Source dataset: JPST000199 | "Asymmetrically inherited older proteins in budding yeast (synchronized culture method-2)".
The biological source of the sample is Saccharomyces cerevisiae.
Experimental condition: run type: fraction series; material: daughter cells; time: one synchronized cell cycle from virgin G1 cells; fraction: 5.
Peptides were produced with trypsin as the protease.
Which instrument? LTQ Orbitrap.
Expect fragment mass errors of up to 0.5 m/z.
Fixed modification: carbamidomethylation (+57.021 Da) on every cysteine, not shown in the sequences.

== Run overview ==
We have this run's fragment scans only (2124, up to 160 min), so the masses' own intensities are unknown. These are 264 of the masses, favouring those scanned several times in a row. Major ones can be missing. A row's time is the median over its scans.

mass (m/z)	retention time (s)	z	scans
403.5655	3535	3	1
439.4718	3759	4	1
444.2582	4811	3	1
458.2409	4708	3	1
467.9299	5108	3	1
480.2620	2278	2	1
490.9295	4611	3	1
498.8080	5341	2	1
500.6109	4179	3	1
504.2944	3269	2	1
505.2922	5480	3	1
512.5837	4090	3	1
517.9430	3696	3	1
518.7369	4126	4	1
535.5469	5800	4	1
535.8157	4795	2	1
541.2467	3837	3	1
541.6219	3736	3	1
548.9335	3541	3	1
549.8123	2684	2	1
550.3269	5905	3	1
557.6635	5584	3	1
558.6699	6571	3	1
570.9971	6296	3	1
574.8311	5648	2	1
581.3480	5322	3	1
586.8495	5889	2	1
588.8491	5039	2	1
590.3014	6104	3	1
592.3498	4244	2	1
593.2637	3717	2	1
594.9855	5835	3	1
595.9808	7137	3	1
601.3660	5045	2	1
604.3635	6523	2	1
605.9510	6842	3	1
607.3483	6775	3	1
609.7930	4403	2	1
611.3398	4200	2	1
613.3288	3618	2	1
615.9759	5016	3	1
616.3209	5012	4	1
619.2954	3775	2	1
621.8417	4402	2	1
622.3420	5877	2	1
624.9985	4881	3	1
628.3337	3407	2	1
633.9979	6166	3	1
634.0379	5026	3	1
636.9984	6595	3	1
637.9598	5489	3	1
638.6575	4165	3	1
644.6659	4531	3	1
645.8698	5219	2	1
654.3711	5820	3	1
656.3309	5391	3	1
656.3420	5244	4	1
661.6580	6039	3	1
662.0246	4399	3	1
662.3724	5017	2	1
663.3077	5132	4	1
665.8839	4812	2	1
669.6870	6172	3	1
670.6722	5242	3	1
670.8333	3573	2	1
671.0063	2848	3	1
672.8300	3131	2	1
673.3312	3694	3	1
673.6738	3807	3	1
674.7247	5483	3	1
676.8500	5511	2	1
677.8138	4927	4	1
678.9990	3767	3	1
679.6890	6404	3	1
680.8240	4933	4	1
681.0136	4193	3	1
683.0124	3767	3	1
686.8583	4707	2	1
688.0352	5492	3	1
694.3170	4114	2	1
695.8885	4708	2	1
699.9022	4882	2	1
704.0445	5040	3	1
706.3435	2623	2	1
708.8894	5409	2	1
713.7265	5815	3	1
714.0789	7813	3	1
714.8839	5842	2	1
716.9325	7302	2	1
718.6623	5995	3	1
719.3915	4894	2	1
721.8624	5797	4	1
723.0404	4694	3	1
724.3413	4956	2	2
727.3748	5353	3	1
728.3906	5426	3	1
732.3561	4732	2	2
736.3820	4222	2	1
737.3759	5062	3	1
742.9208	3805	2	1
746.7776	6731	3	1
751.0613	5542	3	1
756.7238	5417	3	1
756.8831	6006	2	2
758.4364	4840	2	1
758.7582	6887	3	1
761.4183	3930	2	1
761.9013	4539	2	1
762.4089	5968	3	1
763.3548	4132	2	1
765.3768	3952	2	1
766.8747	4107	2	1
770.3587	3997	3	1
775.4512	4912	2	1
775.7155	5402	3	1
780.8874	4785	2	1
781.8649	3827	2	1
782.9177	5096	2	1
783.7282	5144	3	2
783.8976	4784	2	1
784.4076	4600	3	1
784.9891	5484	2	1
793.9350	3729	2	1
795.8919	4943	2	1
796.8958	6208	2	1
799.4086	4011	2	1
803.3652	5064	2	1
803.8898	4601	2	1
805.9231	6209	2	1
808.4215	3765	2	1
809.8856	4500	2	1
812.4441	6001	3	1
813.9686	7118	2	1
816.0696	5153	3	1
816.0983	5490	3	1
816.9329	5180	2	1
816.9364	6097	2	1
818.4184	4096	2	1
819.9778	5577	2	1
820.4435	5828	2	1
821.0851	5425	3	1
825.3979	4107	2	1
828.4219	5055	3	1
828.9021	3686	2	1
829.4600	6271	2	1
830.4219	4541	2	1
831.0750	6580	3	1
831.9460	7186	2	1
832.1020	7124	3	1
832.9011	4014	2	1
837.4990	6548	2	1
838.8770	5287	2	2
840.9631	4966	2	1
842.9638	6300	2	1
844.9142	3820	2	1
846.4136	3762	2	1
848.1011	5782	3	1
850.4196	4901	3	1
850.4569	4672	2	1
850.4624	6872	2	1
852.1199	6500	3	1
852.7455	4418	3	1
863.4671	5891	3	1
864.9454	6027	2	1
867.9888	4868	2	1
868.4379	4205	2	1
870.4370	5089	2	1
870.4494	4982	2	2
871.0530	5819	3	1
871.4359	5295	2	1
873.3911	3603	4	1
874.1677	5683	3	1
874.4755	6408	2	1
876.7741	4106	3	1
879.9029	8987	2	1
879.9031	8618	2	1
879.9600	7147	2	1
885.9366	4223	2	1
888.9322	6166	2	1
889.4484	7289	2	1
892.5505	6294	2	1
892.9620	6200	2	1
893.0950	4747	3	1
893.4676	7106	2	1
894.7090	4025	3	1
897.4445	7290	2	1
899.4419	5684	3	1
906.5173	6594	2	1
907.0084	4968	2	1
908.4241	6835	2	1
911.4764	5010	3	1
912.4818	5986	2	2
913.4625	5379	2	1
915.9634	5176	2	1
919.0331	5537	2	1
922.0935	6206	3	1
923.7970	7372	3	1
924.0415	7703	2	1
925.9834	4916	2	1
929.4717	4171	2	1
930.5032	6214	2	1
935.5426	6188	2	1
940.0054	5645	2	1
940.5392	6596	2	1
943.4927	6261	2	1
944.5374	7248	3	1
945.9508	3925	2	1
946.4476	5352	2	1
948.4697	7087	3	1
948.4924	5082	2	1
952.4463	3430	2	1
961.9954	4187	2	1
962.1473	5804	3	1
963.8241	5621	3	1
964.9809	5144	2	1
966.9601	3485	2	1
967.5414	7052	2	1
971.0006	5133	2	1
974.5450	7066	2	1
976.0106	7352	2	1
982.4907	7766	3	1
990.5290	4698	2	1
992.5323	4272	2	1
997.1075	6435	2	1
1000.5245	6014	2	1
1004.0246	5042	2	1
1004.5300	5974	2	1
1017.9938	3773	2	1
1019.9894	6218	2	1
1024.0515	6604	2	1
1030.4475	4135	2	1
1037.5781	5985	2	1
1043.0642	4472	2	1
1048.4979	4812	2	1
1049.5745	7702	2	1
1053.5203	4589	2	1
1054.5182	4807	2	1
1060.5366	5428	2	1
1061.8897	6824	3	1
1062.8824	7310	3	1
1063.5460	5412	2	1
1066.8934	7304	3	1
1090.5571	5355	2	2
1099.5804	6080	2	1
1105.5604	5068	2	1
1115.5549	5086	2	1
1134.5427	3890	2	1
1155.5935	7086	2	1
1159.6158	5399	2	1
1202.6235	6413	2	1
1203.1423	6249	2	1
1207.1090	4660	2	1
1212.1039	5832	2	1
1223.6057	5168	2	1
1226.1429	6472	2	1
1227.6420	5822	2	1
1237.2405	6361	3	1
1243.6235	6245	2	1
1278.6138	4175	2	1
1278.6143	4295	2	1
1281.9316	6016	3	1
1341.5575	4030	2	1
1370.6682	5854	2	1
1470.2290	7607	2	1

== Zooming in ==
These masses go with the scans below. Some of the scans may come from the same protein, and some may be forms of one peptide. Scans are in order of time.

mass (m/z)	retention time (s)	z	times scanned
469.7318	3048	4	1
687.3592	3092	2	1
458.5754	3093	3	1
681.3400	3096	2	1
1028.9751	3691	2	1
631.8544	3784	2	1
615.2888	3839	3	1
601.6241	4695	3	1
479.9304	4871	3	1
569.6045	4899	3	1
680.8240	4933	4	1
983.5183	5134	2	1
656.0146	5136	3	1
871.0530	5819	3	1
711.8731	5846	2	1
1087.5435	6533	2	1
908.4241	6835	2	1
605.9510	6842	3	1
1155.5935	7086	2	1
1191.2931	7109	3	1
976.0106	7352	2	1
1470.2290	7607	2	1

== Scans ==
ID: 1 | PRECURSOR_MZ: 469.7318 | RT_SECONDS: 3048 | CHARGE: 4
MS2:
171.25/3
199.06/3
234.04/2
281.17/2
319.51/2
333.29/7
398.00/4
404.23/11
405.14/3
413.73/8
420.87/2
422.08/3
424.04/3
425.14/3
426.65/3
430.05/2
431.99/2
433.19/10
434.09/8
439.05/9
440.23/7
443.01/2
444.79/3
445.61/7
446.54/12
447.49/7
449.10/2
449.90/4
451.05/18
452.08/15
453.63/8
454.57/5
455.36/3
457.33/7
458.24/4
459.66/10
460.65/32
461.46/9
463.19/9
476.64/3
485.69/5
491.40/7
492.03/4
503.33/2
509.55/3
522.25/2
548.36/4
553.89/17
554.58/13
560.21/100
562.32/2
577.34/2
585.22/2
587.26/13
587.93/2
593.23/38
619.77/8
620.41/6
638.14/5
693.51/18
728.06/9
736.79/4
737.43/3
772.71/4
Identified fragments: 333.29 (y3+ +VSK), 404.23 (y4+ +A), 491.40 (y5+ +S), 463.19 (y9++), 560.21 (y15+++), 593.23 (y16+++ +V), 199.06 (b2+ +VV), 619.77 (b11++), 693.51 (b12++ +F), 728.06 (b13-H2O++), 171.25 (a2+), 405.14 (y4+ M+1)
ID: VVNHEEDKTADFSAVSK - 0.99
Source protein: Protein BNI1 (BNI1, P41832)

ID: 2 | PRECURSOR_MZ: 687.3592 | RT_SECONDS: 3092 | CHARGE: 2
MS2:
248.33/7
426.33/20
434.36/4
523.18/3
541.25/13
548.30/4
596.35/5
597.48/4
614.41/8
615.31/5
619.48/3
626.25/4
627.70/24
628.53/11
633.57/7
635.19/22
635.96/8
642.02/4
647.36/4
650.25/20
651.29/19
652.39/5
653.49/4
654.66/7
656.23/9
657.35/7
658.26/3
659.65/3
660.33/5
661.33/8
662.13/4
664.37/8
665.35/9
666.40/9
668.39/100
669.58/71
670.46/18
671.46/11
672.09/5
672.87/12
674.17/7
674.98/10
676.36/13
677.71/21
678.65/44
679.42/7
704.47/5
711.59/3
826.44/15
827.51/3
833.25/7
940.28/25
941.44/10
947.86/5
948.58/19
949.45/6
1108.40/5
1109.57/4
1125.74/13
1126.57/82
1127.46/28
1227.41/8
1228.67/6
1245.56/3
Identified fragments: 426.33 (y3+ +CLK[Label:13C(6)]), 541.25 (y4+ +D), 826.44 (y7+ +GVE), 940.28 (y8+ +N), 1126.57 (y10+ +GE), 434.36 (b4+), 548.30 (b5+ +N), 704.47 (b7+ +GV), 948.58 (b9+ +ED), 676.36 (a7+), 678.65 (precursor-H2O++), 827.51 (y7+ M+1), 941.44 (y8+ M+1), 949.45 (b9+ M+1), 1127.46 (y10+ M+1)
ID: LK[Label:13C(6)]GENGVEDCLK[Label:13C(6)] - 0.99
Source protein: Isoleucine--tRNA ligase, cytoplasmic (ILS1, P09436)

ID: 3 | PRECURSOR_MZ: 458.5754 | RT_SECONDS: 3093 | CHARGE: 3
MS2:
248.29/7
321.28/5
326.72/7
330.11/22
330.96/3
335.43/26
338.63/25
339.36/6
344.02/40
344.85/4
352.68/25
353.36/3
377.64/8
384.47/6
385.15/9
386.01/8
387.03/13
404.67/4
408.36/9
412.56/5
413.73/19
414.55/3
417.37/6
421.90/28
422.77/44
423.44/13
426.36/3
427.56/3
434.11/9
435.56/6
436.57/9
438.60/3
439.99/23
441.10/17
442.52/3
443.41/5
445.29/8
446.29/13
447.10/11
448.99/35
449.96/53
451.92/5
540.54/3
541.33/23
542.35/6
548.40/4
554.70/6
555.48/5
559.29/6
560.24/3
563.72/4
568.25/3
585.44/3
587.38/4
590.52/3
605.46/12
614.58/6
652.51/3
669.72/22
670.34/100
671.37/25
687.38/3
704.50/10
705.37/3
Same neutral mass as scan 2, at another charge and at about the same time. Shared peaks include that scan's b5+, b7+, y3+ and y4+.
Identified fragments: 426.36 (y3+ +CLK[Label:13C(6)]), 541.33 (y4+ +D), 670.34 (y5+ +E), 385.15 (y6++ +V), 413.73 (y7++ +G), 548.40 (b5+), 605.46 (b6+ +G), 704.50 (b7+ +V), 352.68 (b7++), 344.02 (b7-H2O++), 408.36 (b8-H2O++ or y3-H2O+), 542.35 (y4+ M+1), 671.37 (y5+ M+1), 705.37 (b7+ M+1)
ID: LK[Label:13C(6)]GENGVEDCLK[Label:13C(6)] - 0.99
Source protein: Isoleucine--tRNA ligase, cytoplasmic (ILS1, P09436)

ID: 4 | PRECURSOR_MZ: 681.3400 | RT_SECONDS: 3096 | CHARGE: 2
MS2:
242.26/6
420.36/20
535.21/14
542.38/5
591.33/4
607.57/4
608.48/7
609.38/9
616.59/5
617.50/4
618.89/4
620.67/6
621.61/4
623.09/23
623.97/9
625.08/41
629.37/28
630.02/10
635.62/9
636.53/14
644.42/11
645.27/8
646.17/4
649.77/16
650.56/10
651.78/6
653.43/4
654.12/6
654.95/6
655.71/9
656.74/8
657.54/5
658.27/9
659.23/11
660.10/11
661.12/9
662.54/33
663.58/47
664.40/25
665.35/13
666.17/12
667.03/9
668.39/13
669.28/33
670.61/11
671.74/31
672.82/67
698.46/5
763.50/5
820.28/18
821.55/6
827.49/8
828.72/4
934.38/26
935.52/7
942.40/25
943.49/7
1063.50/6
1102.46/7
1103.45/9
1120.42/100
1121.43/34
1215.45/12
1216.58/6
Identified fragments: 420.36 (y3+ +CLK), 535.21 (y4+ +D), 820.28 (y7+ +GVE), 934.38 (y8+ +N), 1063.50 (y9+ +E), 1120.42 (y10+ +G), 625.08 (y11++ +K), 542.38 (b5+), 698.46 (b7+ +GV), 827.49 (b8+ +E), 942.40 (b9+ +D), 1215.45 (b11+ +CL), 1103.45 (y10-NH3+), 935.52 (y8+ M+1), 943.49 (b9+ M+1), 1121.43 (y10+ M+1), 1216.58 (b11+ M+1)
ID: LKGENGVEDCLK - 0.99
Source protein: Isoleucine--tRNA ligase, cytoplasmic (ILS1, P09436)

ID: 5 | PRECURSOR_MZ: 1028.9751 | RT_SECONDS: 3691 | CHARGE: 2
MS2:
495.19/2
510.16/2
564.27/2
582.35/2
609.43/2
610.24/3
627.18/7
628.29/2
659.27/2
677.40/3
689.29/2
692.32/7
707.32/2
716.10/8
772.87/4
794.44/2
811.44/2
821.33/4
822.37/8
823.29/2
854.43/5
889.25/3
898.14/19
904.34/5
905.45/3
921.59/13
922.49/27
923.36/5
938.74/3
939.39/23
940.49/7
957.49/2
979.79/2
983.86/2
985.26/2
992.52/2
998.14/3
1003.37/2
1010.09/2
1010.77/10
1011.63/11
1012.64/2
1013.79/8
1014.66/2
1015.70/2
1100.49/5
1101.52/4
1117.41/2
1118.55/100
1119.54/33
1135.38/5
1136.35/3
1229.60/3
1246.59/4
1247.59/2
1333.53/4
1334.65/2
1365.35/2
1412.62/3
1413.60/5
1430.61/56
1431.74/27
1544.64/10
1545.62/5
Identified fragments: 692.32 (y6+), 821.33 (y7+ +E), 1118.55 (y10+ +PVT), 1246.59 (y11+ +Q), 1333.53 (y12+ +S), 1430.61 (y13+ +P), 716.10 (y13++), 1544.64 (y14+ +N), 772.87 (y14++), 854.43 (y15++ +Y), 898.14 (y16++ +S), 627.18 (b5+), 939.39 (b8+ +PSQ), 1135.38 (b10+ +PV), 904.34 (y8-H2O+), 1100.49 (y10-H2O+), 1229.60 (y11-NH3+), 1412.62 (y13-H2O+), 1413.60 (y13-NH3+), 495.19 (b4-H2O+), 610.24 (b5-NH3+), 707.32 (b6-NH3+), 922.49 (y8+ or b8-NH3+), 628.29 (b5+ M+1), 940.49 (b8+ M+1), 1119.54 (y10+ M+1), 1136.35 (b10+ M+1), 1247.59 (y11+ M+1), 1334.65 (y12+ M+1), 1431.74 (y13+ M+1), 1545.62 (y14+ M+1)
ID: YVSYNPSQPVTENTSNEK - 0.99
Source protein: Bud site selection protein 3 (BUD3, P25558)

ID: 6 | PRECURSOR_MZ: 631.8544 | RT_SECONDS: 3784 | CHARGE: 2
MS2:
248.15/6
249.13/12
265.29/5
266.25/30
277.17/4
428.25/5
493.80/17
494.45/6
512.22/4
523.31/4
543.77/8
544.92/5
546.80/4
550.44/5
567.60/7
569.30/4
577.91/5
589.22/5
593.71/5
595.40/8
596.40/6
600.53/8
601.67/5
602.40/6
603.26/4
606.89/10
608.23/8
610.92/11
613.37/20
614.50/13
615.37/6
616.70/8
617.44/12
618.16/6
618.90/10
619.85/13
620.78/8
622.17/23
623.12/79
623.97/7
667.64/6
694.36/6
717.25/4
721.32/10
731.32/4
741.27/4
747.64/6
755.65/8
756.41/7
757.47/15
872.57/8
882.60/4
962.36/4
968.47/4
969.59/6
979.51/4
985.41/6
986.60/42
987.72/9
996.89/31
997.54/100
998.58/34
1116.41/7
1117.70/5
Identified fragments: 266.25 (y2+ +LK[Label:13C(6)]), 757.47 (y6+), 872.57 (y7+ +D), 986.60 (y8+ +N), 493.80 (y8++), 550.44 (y9++ +I), 277.17 (b2+ +YI), 882.60 (b7+), 997.54 (b8+ +D), 248.15 (y2-H2O+), 602.40 (b5-NH3+), 979.51 (b8-H2O+), 249.13 (a2+ or y2-NH3+), 623.12 (precursor-H2O++), 987.72 (y8+ M+1), 998.58 (b8+ M+1)
ID: YINDLK[Label:13C(6)]EDLK[Label:13C(6)] - 0.99
Source protein: Nuclear cap-binding protein complex subunit 1 (STO1, P34160)

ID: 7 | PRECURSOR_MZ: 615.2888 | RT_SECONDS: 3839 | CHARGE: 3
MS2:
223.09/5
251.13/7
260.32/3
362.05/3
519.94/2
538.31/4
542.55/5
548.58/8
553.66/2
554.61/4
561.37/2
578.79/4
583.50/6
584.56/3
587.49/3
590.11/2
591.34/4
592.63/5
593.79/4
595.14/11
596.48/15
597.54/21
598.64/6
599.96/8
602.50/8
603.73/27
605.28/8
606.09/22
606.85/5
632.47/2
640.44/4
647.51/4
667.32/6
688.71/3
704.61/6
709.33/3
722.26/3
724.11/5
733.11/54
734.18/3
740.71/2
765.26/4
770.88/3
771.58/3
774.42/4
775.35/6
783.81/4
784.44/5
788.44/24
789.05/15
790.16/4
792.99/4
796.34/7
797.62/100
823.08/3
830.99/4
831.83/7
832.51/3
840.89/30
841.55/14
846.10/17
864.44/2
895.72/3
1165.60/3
Identified fragments: 260.32 (y2+ +IK), 632.47 (y5+ +QDE), 864.44 (y7+ +MT), 1165.60 (y10+ +PGF), 583.50 (y10++), 647.51 (y11++ +K), 733.11 (y13++ +GN), 797.62 (y14++ +E), 840.89 (y15++ +S), 251.13 (b2+ +YS), 792.99 (b14++), 788.44 (y14-H2O++), 223.09 (a2+)
ID: YSEGNKPGFMTQDEIK - 0.99
Source protein: 56 kDa U1 small nuclear ribonucleoprotein component (SNU56, Q03782)

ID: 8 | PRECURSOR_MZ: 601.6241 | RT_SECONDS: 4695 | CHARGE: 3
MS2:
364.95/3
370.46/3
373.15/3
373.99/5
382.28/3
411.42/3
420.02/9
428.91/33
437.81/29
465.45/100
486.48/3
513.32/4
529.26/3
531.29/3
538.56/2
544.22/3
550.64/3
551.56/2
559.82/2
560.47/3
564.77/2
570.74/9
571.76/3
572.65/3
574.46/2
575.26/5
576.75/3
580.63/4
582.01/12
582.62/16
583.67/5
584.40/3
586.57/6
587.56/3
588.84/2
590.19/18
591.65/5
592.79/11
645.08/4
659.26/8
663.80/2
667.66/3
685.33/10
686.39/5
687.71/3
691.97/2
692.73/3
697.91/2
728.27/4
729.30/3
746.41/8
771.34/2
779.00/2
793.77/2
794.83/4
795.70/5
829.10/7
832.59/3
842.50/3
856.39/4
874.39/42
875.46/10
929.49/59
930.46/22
Identified fragments: 685.33 (y5+), 929.49 (y7+ +PF), 465.45 (y7++), 529.26 (y8++ +Q), 544.22 (b5+), 659.26 (b6+ +D), 746.41 (b7+ +S), 874.39 (b8+ +Q), 437.81 (b8++), 428.91 (b8-H2O++), 686.39 (y5+ M+1), 875.46 (b8+ M+1), 930.46 (y7+ M+1)
ID: KTAQDDSQPFFEYVK - 0.99
Source protein: NADPH-dependent alpha-keto amide reductase (YDL124W, Q07551)

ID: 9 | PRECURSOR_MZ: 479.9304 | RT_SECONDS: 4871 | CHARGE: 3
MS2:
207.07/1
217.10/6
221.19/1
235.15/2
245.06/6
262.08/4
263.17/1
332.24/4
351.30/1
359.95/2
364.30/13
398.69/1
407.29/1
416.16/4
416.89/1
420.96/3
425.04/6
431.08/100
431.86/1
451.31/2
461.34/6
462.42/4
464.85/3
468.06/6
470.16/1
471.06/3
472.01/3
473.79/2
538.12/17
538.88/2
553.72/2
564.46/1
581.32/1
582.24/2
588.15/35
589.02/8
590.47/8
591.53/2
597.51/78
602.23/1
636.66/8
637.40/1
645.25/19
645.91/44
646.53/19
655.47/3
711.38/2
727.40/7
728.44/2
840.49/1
Identified fragments: -
ID: no peptide assigned

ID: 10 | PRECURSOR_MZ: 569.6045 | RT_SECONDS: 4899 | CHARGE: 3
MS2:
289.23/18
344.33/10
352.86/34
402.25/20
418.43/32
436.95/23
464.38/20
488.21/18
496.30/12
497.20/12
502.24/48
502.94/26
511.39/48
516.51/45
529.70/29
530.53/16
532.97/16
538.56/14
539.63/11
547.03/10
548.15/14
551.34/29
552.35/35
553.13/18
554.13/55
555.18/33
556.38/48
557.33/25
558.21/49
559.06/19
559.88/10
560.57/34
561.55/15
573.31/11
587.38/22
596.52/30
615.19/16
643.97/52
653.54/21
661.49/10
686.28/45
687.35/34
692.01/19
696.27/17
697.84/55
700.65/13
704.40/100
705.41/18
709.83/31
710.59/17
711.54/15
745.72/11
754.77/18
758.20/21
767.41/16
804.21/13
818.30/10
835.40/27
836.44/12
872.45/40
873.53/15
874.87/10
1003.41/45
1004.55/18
Identified fragments: 289.23 (y2+ +NR), 402.25 (y3+ +I), 516.51 (y4+ +N), 704.40 (y6+ +MG), 352.86 (y6++), 835.40 (y7+ +M), 418.43 (y7++), 511.39 (y8++ +W), 872.45 (b7+), 436.95 (b7++), 1003.41 (b8+ +M), 502.24 (b8++), 596.52 (b10++ +MG), 653.54 (b11++ +N), 709.83 (b12++ +I), 587.38 (b10-H2O++), 573.31 (y5+ or b5+), 686.28 (b6+ or y6-H2O+), 705.41 (y6+ M+1), 836.44 (y7+ M+1), 873.53 (b7+ M+1), 1004.55 (b8+ M+1)
ID: AKEEDIWMMGNINR - 0.99
Source protein: 18S rRNA aminocarboxypropyltransferase (TSR3, Q12094)

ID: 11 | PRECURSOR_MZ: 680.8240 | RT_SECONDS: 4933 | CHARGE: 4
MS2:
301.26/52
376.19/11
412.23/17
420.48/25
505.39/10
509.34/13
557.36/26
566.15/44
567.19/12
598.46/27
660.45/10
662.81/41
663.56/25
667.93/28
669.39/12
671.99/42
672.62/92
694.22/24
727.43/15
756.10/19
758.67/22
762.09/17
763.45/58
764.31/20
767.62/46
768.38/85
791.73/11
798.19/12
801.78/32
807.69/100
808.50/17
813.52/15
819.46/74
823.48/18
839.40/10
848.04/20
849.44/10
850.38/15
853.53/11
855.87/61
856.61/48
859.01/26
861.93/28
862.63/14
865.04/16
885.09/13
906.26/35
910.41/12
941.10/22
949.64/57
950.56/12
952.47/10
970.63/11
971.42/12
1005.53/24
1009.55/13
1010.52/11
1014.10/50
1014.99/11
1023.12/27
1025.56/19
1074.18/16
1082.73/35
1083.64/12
Identified fragments: 420.48 (y4+), 557.36 (y5+ +H), 791.73 (y13++), 906.26 (y15++ +DN), 970.63 (y16++ +E), 1014.10 (y17++ +S), 819.46 (y21+++), 509.34 (b4+), 694.22 (b6+ +GQ), 910.41 (b8+ +SE), 952.47 (b16++), 1082.73 (b18++ +FL), 566.15 (b5+ or y14+++)
ID: HQNEGQSEDNK[Label:13C(6)]EEWGEFLHLPGK[Label:13C(6)] - 0.99
Source protein: Vacuolar protein sorting-associated protein 1 (VPS1, P21576)

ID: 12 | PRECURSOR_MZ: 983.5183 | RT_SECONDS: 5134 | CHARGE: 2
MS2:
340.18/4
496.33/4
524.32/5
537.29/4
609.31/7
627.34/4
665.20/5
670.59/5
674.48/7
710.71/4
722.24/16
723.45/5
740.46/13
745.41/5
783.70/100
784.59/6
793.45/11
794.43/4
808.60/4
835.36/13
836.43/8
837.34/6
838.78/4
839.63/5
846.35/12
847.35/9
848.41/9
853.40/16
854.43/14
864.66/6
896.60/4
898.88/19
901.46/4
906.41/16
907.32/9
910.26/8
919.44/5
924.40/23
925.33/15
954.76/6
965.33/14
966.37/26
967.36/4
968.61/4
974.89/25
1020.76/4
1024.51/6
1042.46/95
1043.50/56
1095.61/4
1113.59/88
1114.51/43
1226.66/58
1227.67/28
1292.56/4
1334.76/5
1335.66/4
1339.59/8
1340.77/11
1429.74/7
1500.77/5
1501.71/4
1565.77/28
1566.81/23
Identified fragments: 537.29 (y5+), 745.41 (y7+ +AH), 846.35 (y8+ +T), 1042.46 (y10+ +PV), 1113.59 (y11+ +A), 1226.66 (y12+ +I), 1339.59 (y13+ +I), 1565.77 (y15+ +PE), 783.70 (y15++), 848.41 (y16++ +E), 898.88 (y17++ +T), 627.34 (b6+), 740.46 (b7+ +I), 853.40 (b8+ +I), 924.40 (b9+ +A), 1292.56 (b13+), 1429.74 (b14+ +H), 1500.77 (b15+ +A), 1024.51 (y10-H2O+), 1095.61 (y11-H2O+), 609.31 (b6-H2O+), 722.24 (b7-H2O+), 835.36 (b8-H2O+), 906.41 (b9-H2O+), 907.32 (b9-H2O+ M+1), 925.33 (b9+ M+1), 1043.50 (y10+ M+1), 1114.51 (y11+ M+1), 1227.67 (y12+ M+1), 1501.71 (b15+ M+1), 1566.81 (y15+ M+1)
ID: GITEPEIIAPVTAHAGFDK - 0.99
Source protein: Sphingosine-1-phosphate lyase (DPL1, Q05567)

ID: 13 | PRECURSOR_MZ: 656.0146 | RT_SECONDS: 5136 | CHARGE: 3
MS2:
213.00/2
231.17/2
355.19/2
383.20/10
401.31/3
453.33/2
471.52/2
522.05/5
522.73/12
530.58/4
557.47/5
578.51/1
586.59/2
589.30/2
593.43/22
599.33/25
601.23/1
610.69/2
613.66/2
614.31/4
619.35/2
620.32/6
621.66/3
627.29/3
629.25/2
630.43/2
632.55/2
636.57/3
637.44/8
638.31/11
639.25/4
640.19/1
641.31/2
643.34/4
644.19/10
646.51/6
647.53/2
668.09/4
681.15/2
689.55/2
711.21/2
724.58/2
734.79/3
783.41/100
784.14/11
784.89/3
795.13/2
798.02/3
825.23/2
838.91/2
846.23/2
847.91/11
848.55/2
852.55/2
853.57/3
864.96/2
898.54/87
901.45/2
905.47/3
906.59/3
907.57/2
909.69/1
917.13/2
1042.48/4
Same neutral mass as scan 12, in a different charge state and at about the same time. Recurring here: that scan's b6+, b8+, y10+, y15++ and y17++.
Identified fragments: 1042.48 (y10+), 522.05 (y10++), 557.47 (y11++ +A), 783.41 (y15++), 522.73 (y15+++), 847.91 (y16++ +E), 898.54 (y17++ +T), 401.31 (b4+), 627.29 (b6+ +PE), 853.57 (b8+ +II), 593.43 (y17-H2O+++), 383.20 (b4-H2O+), 906.59 (b9-H2O+), 599.33 (a6+ or y17+++), 638.31 (b13-H2O++ or b13-NH3++), 907.57 (b9-H2O+ M+1)
ID: GITEPEIIAPVTAHAGFDK - 0.99
Source protein: Sphingosine-1-phosphate lyase (DPL1, Q05567)

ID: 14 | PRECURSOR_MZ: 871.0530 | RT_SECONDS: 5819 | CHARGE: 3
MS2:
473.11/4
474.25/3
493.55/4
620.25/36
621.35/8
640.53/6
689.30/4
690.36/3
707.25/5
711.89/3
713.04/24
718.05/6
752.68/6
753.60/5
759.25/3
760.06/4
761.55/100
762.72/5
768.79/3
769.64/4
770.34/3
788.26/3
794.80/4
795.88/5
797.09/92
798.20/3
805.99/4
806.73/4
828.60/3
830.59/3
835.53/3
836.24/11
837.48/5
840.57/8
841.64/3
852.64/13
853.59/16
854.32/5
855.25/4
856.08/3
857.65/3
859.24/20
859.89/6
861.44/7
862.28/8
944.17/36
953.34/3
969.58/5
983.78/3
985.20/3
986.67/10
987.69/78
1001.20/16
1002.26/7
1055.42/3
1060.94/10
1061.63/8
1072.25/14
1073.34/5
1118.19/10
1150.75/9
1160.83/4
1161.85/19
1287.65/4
Identified fragments: 640.53 (y5+), 840.57 (y7+ +AE), 969.58 (y8+ +E), 1287.65 (y11+ +CSA), 713.04 (y12++ +H), 761.55 (y13++ +P), 797.09 (y14++ +A), 944.17 (y16++ +FF), 987.69 (y17++ +S), 1060.94 (y18++ +F), 1118.19 (y19++ +N), 1161.85 (y20++ +S), 986.67 (b17++), 473.11 (b4-H2O+), 620.25 (b5-H2O+), 707.25 (b6-H2O+), 854.32 (b7-H2O+), 1001.20 (b8-H2O+), 1072.25 (b9-H2O+), 1150.75 (b20-H2O++), 621.35 (b5-H2O+ M+1), 841.64 (y7+ M+1), 1002.26 (b8-H2O+ M+1)
ID: ECSNFSFFAPHCSAEAEFQALR[Label:13C(6)] - 0.99
Source protein: Pentafunctional AROM polypeptide (ARO1, P08566)

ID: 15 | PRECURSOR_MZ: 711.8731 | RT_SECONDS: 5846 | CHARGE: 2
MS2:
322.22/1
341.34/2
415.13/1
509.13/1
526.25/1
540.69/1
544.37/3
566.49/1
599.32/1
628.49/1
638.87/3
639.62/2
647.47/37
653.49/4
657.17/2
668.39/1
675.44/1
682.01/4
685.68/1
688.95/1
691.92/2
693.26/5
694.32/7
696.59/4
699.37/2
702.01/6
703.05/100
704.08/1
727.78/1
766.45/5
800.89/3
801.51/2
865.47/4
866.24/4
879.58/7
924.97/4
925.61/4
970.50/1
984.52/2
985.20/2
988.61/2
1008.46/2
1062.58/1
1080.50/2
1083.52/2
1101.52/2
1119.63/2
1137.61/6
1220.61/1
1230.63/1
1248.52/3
Identified fragments: 653.49 (y5+), 766.45 (y6+ +L), 879.58 (y7+ +I), 1008.46 (y8+ +E), 1137.61 (y9+ +E), 647.47 (y10++ +R), 544.37 (b4+), 988.61 (b8+), 1101.52 (b9+ +I), 1248.52 (b10+ +F), 703.05 (precursor-H2O++)
ID: EREEILSMIFR - 0.99
Source protein: Epsin-3 (ENT3, P47160)

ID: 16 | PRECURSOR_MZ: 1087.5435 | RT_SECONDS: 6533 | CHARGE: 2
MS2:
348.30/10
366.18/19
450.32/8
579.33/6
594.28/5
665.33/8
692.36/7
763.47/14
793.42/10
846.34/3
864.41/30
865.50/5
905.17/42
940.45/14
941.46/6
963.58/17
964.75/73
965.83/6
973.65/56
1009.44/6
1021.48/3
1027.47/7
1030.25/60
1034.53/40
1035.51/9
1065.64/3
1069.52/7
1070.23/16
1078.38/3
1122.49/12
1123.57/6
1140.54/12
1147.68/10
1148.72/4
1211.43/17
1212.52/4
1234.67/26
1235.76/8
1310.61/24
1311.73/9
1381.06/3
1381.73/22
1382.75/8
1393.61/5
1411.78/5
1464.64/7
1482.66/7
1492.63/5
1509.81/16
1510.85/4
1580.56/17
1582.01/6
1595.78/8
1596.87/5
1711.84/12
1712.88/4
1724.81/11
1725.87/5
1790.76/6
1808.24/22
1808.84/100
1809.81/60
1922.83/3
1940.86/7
Identified fragments: 450.32 (y4+), 579.33 (y5+ +E), 692.36 (y6+ +L), 763.47 (y7+ +A), 864.41 (y8+ +T), 963.58 (y9+ +V), 1034.53 (y10+ +A), 1147.68 (y11+ +I), 1234.67 (y12+ +S), 1381.73 (y13+ +F), 1509.81 (y14+ +Q), 1711.84 (y16+ +MA), 1808.84 (y17+ +P), 905.17 (y17++), 973.65 (y18++ +H), 1030.25 (y19++ +L), 366.18 (b3+ +DLH), 594.28 (b5+ +PM), 665.33 (b6+ +A), 793.42 (b7+ +Q), 940.45 (b8+ +F), 1027.47 (b9+ +S), 1140.54 (b10+ +I), 1211.43 (b11+ +A), 1310.61 (b12+ +V), 1411.78 (b13+ +T), 1482.66 (b14+ +A), 1595.78 (b15+ +L), 1724.81 (b16+ +E), 1940.86 (b18+ +SE), 846.34 (y8-H2O+), 1790.76 (y17-H2O+), 964.75 (y18-H2O++), 348.30 (b3-H2O+), 1009.44 (b9-H2O+), 1122.49 (b10-H2O+), 1393.61 (b13-H2O+), 1464.64 (b14-H2O+), 1922.83 (b18-H2O+), 865.50 (y8+ M+1), 941.46 (b8+ M+1), 1035.51 (y10+ M+1), 1148.72 (y11+ M+1), 1212.52 (b11+ M+1), 1235.76 (y12+ M+1), 1311.73 (b12+ M+1), 1382.75 (y13+ M+1), 1510.85 (y14+ M+1), 1596.87 (b15+ M+1), 1712.88 (y16+ M+1), 1725.87 (b16+ M+1), 1809.81 (y17+ M+1)
ID: DLHPMAQFSIAVTALESESK - 0.99
Source protein: Citrate synthase, mitochondrial (CIT1, P00890) (or a close relative)

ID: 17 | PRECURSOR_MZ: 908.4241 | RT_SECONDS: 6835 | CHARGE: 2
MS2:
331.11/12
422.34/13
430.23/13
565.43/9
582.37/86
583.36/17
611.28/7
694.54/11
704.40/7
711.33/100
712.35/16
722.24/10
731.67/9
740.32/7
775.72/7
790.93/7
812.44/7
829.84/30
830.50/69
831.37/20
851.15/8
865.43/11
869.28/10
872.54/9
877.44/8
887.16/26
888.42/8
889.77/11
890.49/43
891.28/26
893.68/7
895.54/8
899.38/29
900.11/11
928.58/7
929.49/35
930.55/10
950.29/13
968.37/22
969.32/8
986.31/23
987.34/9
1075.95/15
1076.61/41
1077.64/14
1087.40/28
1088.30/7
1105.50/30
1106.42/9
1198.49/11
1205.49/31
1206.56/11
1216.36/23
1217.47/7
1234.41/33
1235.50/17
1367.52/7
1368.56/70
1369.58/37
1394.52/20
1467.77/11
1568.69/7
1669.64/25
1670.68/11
Identified fragments: 830.50 (y6+), 929.49 (y7+ +V), 1076.61 (y8+ +F), 1205.49 (y9+ +E), 1368.56 (y10+ +Y), 1467.77 (y11+ +V), 1568.69 (y12+ +T), 611.28 (b5+), 740.32 (b6+ +E), 887.16 (b7+ +F), 986.31 (b8+ +V), 812.44 (y6-H2O+), 775.72 (y12-H2O++), 331.11 (b3-H2O+), 430.23 (b4-H2O+), 722.24 (b6-H2O+), 869.28 (b7-H2O+), 968.37 (b8-H2O+), 899.38 (precursor-H2O++), 831.37 (y6+ M+1), 930.55 (y7+ M+1), 969.32 (b8-H2O+ M+1), 987.34 (b8+ M+1), 1077.64 (y8+ M+1), 1206.56 (y9+ M+1), 1369.58 (y10+ M+1)
ID: CSTVYEFVLECFQK[Label:13C(6)] - 0.99
Source protein: Long-chain-fatty-acid--CoA ligase 1 (FAA1, P30624)

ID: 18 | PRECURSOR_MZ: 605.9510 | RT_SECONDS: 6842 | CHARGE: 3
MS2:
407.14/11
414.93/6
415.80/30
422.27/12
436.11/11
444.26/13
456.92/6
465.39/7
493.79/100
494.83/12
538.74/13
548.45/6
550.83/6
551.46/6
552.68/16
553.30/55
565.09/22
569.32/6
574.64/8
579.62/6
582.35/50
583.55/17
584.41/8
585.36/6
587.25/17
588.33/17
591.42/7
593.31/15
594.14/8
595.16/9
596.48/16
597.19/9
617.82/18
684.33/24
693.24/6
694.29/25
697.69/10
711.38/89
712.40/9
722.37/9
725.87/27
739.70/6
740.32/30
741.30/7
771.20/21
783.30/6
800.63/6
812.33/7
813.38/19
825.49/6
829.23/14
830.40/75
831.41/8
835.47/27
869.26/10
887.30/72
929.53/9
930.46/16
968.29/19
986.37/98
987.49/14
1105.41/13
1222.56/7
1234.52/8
Same neutral mass as scan 17, at another charge and at about the same time. Recurring here: that scan's b6+, b7+, b8+, y6+ and y7+.
Identified fragments: 588.33 (y4+), 830.40 (y6+ +LE), 415.80 (y6++), 929.53 (y7+ +V), 465.39 (y7++), 538.74 (y8++ +F), 740.32 (b6+), 887.30 (b7+ +F), 444.26 (b7++), 986.37 (b8+ +V), 493.79 (b8++), 812.33 (y6-H2O+), 813.38 (y6-NH3+), 593.31 (b5-H2O+), 594.14 (b5-H2O+ M+1), 741.30 (b6+ M+1), 831.41 (y6+ M+1), 987.49 (b8+ M+1)
ID: CSTVYEFVLECFQK[Label:13C(6)] - 0.80
Source protein: Long-chain-fatty-acid--CoA ligase 1 (FAA1, P30624), if the peptide is right

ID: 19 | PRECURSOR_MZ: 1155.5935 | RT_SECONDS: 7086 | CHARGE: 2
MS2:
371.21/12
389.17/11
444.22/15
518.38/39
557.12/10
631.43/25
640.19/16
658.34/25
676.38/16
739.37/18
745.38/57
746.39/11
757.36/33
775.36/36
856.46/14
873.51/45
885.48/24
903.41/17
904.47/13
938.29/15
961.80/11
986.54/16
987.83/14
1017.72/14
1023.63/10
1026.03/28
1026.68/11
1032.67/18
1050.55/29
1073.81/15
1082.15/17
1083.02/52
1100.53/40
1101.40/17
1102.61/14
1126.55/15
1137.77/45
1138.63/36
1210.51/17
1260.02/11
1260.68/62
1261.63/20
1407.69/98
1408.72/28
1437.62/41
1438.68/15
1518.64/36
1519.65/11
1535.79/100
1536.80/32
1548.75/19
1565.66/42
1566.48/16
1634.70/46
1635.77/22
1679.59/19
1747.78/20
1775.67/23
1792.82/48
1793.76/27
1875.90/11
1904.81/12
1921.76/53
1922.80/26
Identified fragments: 389.17 (y3+ +EIK), 518.38 (y4+ +E), 631.43 (y5+ +L), 745.38 (y6+ +N), 873.51 (y7+ +Q), 986.54 (y8+ +L), 1100.53 (y9+ +N), 1260.68 (y10+ +C), 1407.69 (y11+ +F), 1535.79 (y12+ +Q), 1634.70 (y13+ +V), 1747.78 (y14+ +L), 1875.90 (y16+ +GA), 676.38 (b7+), 775.36 (b8+ +V), 903.41 (b9+ +Q), 1050.55 (b10+ +F), 1210.51 (b11+ +C), 1437.62 (b13+ +NL), 1565.66 (b14+ +Q), 1679.59 (b15+ +N), 1792.82 (b16+ +L), 1921.76 (b17+ +E), 371.21 (y3-H2O+), 856.46 (y7-NH3+), 658.34 (b7-H2O+), 757.36 (b8-H2O+), 885.48 (b9-H2O+), 1032.67 (b10-H2O+), 1548.75 (b14-NH3+), 1904.81 (b17-NH3+), 746.39 (y6+ M+1), 904.47 (b9+ M+1), 1101.40 (y9+ M+1), 1261.63 (y10+ M+1), 1408.72 (y11+ M+1), 1438.68 (b13+ M+1), 1536.80 (y12+ M+1), 1566.48 (b14+ M+1), 1635.77 (y13+ M+1), 1793.76 (b16+ M+1), 1922.80 (b17+ M+1)
ID: TSFVGALVQFCNLQNLEEIK - 0.99
Source protein: ADP-ribosylation factor guanine nucleotide-exchange factor SEC7 (SEC7, P11075)

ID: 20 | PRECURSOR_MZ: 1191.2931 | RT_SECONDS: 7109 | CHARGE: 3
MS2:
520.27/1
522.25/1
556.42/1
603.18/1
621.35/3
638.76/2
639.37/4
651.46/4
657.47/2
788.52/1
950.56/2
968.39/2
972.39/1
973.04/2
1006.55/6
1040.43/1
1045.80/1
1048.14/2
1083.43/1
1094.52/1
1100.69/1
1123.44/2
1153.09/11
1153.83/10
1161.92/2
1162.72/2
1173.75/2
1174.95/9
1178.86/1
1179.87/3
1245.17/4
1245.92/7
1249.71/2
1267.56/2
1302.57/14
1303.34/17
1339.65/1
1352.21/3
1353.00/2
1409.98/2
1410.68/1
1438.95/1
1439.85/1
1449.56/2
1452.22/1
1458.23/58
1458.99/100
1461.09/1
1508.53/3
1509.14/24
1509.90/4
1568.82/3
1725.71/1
Identified fragments: 621.35 (y5+), 1509.14 (y25++), 1303.34 (b22++), 1568.82 (b27++), 651.46 (b6-NH3+), 1174.95 (b20++ or b11+)
ID: SIKPEIHVGNVSWLFYM[Oxidation]FALQKFTPVSQCK picked at isotope +1 - 0.50; alternatively SIKPEIH[Oxidation]VGNVSWLFYMFALQKFTPVSQCK picked at isotope +1 - 0.15; alternatively SIKPEIHVGNVSW[Oxidation]LFYMFALQKFTPVSQCK picked at isotope +1 - 0.05
Source protein: Regulator of Ty1 transposition protein 107 (RTT107, P38850), if the peptide is right

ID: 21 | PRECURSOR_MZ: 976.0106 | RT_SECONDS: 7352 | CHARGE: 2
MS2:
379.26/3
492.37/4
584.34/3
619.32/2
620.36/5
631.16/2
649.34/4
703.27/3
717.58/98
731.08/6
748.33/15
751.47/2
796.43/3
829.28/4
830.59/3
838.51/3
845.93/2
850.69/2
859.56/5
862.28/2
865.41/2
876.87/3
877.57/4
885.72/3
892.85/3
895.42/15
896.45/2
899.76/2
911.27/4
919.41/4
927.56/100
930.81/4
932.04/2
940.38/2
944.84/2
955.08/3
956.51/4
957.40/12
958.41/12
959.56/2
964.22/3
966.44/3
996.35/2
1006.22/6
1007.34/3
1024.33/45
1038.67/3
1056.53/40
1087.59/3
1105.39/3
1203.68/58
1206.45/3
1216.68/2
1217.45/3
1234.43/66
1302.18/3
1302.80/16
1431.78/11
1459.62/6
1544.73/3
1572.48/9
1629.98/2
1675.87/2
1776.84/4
Identified fragments: 620.36 (y6+), 717.58 (y7+ +P), 830.59 (y8+ +I), 927.56 (y9+ +P), 1056.53 (y10+ +E), 1203.68 (y11+ +F), 1302.80 (y12+ +V), 1431.78 (y13+ +E), 1675.87 (y15+ +ML), 838.51 (y15++), 649.34 (b5+), 748.33 (b6+ +V), 895.42 (b7+ +F), 1024.33 (b8+ +E), 1234.43 (b10+ +PI), 1459.62 (b13+ +PGA), 1572.48 (b14+ +L), 1629.98 (b15+ +G), 1776.84 (b16+ +F), 1038.67 (y10-H2O+), 631.16 (b5-H2O+), 877.57 (b7-H2O+), 1216.68 (b10-H2O+), 1217.45 (b10-NH3+), 896.45 (b7+ M+1)
ID: FQMLEVFEPIPGALGFR - 0.99
Source protein: Kynureninase (BNA5, Q05979)

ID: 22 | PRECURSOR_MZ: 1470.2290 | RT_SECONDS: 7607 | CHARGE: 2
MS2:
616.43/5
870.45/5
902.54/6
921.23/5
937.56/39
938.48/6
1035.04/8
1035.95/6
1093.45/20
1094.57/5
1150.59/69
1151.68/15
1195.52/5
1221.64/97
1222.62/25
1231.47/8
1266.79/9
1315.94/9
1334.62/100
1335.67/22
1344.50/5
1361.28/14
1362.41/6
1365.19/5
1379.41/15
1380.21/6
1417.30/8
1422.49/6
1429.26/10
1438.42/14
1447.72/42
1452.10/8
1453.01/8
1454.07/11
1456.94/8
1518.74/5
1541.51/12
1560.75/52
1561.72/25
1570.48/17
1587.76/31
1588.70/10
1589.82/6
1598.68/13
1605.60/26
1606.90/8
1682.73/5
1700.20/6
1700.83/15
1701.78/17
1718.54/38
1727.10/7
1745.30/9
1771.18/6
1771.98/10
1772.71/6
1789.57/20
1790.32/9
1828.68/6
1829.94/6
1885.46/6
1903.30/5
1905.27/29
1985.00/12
Identified fragments: 937.56 (y9+), 1093.45 (y11+ +GV), 1150.59 (y12+ +G), 1221.64 (y13+ +A), 1334.62 (y14+ +I), 1447.72 (y15+ +I), 1560.75 (y16+ +L), 1195.52 (b11+), 1379.41 (b13+ +AI), 1605.60 (b15+ +LI), 1718.54 (b16+ +I), 1789.57 (b17+ +A), 1587.76 (b15-H2O+), 1700.83 (b16-H2O+), 1701.78 (b16-NH3+), 1771.98 (b17-H2O+), 1772.71 (b17-NH3+), 1828.68 (b18-H2O+), 1829.94 (b18-NH3+), 1985.00 (b20-H2O+), 938.48 (y9+ M+1), 1094.57 (y11+ M+1), 1151.68 (y12+ M+1), 1222.62 (y13+ M+1), 1335.67 (y14+ M+1), 1561.72 (y16+ M+1)
ID: NM[Oxidation]ITGTSQADCAILIIAGGVGEFEAGISK - 0.90
Source protein: Elongation factor 1-alpha (TEF1, P02994)

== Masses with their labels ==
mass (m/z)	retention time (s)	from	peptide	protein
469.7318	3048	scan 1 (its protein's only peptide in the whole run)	VVNHEEDKTADFSAVSK	BNI1 (rests on one peptide)
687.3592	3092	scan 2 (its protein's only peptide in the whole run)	LK[Label:13C(6)]GENGVEDCLK[Label:13C(6)]	ILS1 (rests on one peptide)
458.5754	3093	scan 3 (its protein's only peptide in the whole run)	LK[Label:13C(6)]GENGVEDCLK[Label:13C(6)]	ILS1 (rests on one peptide)
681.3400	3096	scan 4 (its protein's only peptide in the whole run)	LKGENGVEDCLK	ILS1 (rests on one peptide)
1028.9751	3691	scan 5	YVSYNPSQPVTENTSNEK	BUD3
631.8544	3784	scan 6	YINDLK[Label:13C(6)]EDLK[Label:13C(6)]	STO1
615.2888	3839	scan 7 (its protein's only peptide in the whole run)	YSEGNKPGFMTQDEIK	SNU56 (rests on one peptide)
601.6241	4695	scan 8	KTAQDDSQPFFEYVK	YDL124W
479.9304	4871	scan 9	unknown	-
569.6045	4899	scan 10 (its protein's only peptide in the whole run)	AKEEDIWMMGNINR	TSR3 (rests on one peptide)
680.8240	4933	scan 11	HQNEGQSEDNK[Label:13C(6)]EEWGEFLHLPGK[Label:13C(6)]	VPS1
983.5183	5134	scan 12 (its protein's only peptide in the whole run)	GITEPEIIAPVTAHAGFDK	DPL1 (rests on one peptide)
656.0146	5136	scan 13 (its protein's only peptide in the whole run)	GITEPEIIAPVTAHAGFDK	DPL1 (rests on one peptide)
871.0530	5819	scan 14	ECSNFSFFAPHCSAEAEFQALR[Label:13C(6)]	ARO1
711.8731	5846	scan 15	EREEILSMIFR	ENT3
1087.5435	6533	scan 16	DLHPMAQFSIAVTALESESK	CIT1 (or a close relative)
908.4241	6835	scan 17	CSTVYEFVLECFQK[Label:13C(6)]	FAA1
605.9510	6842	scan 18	CSTVYEFVLECFQK[Label:13C(6)] (uncertain)	FAA1, if the peptide is right
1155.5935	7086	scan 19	TSFVGALVQFCNLQNLEEIK	SEC7
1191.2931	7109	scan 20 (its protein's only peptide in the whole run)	SIKPEIHVGNVSWLFYM[Oxidation]FALQKFTPVSQCK picked at isotope +1 (uncertain)	RTT107, if the peptide is right (rests on one peptide)
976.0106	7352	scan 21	FQMLEVFEPIPGALGFR	BNA5
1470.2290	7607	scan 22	NM[Oxidation]ITGTSQADCAILIIAGGVGEFEAGISK	TEF1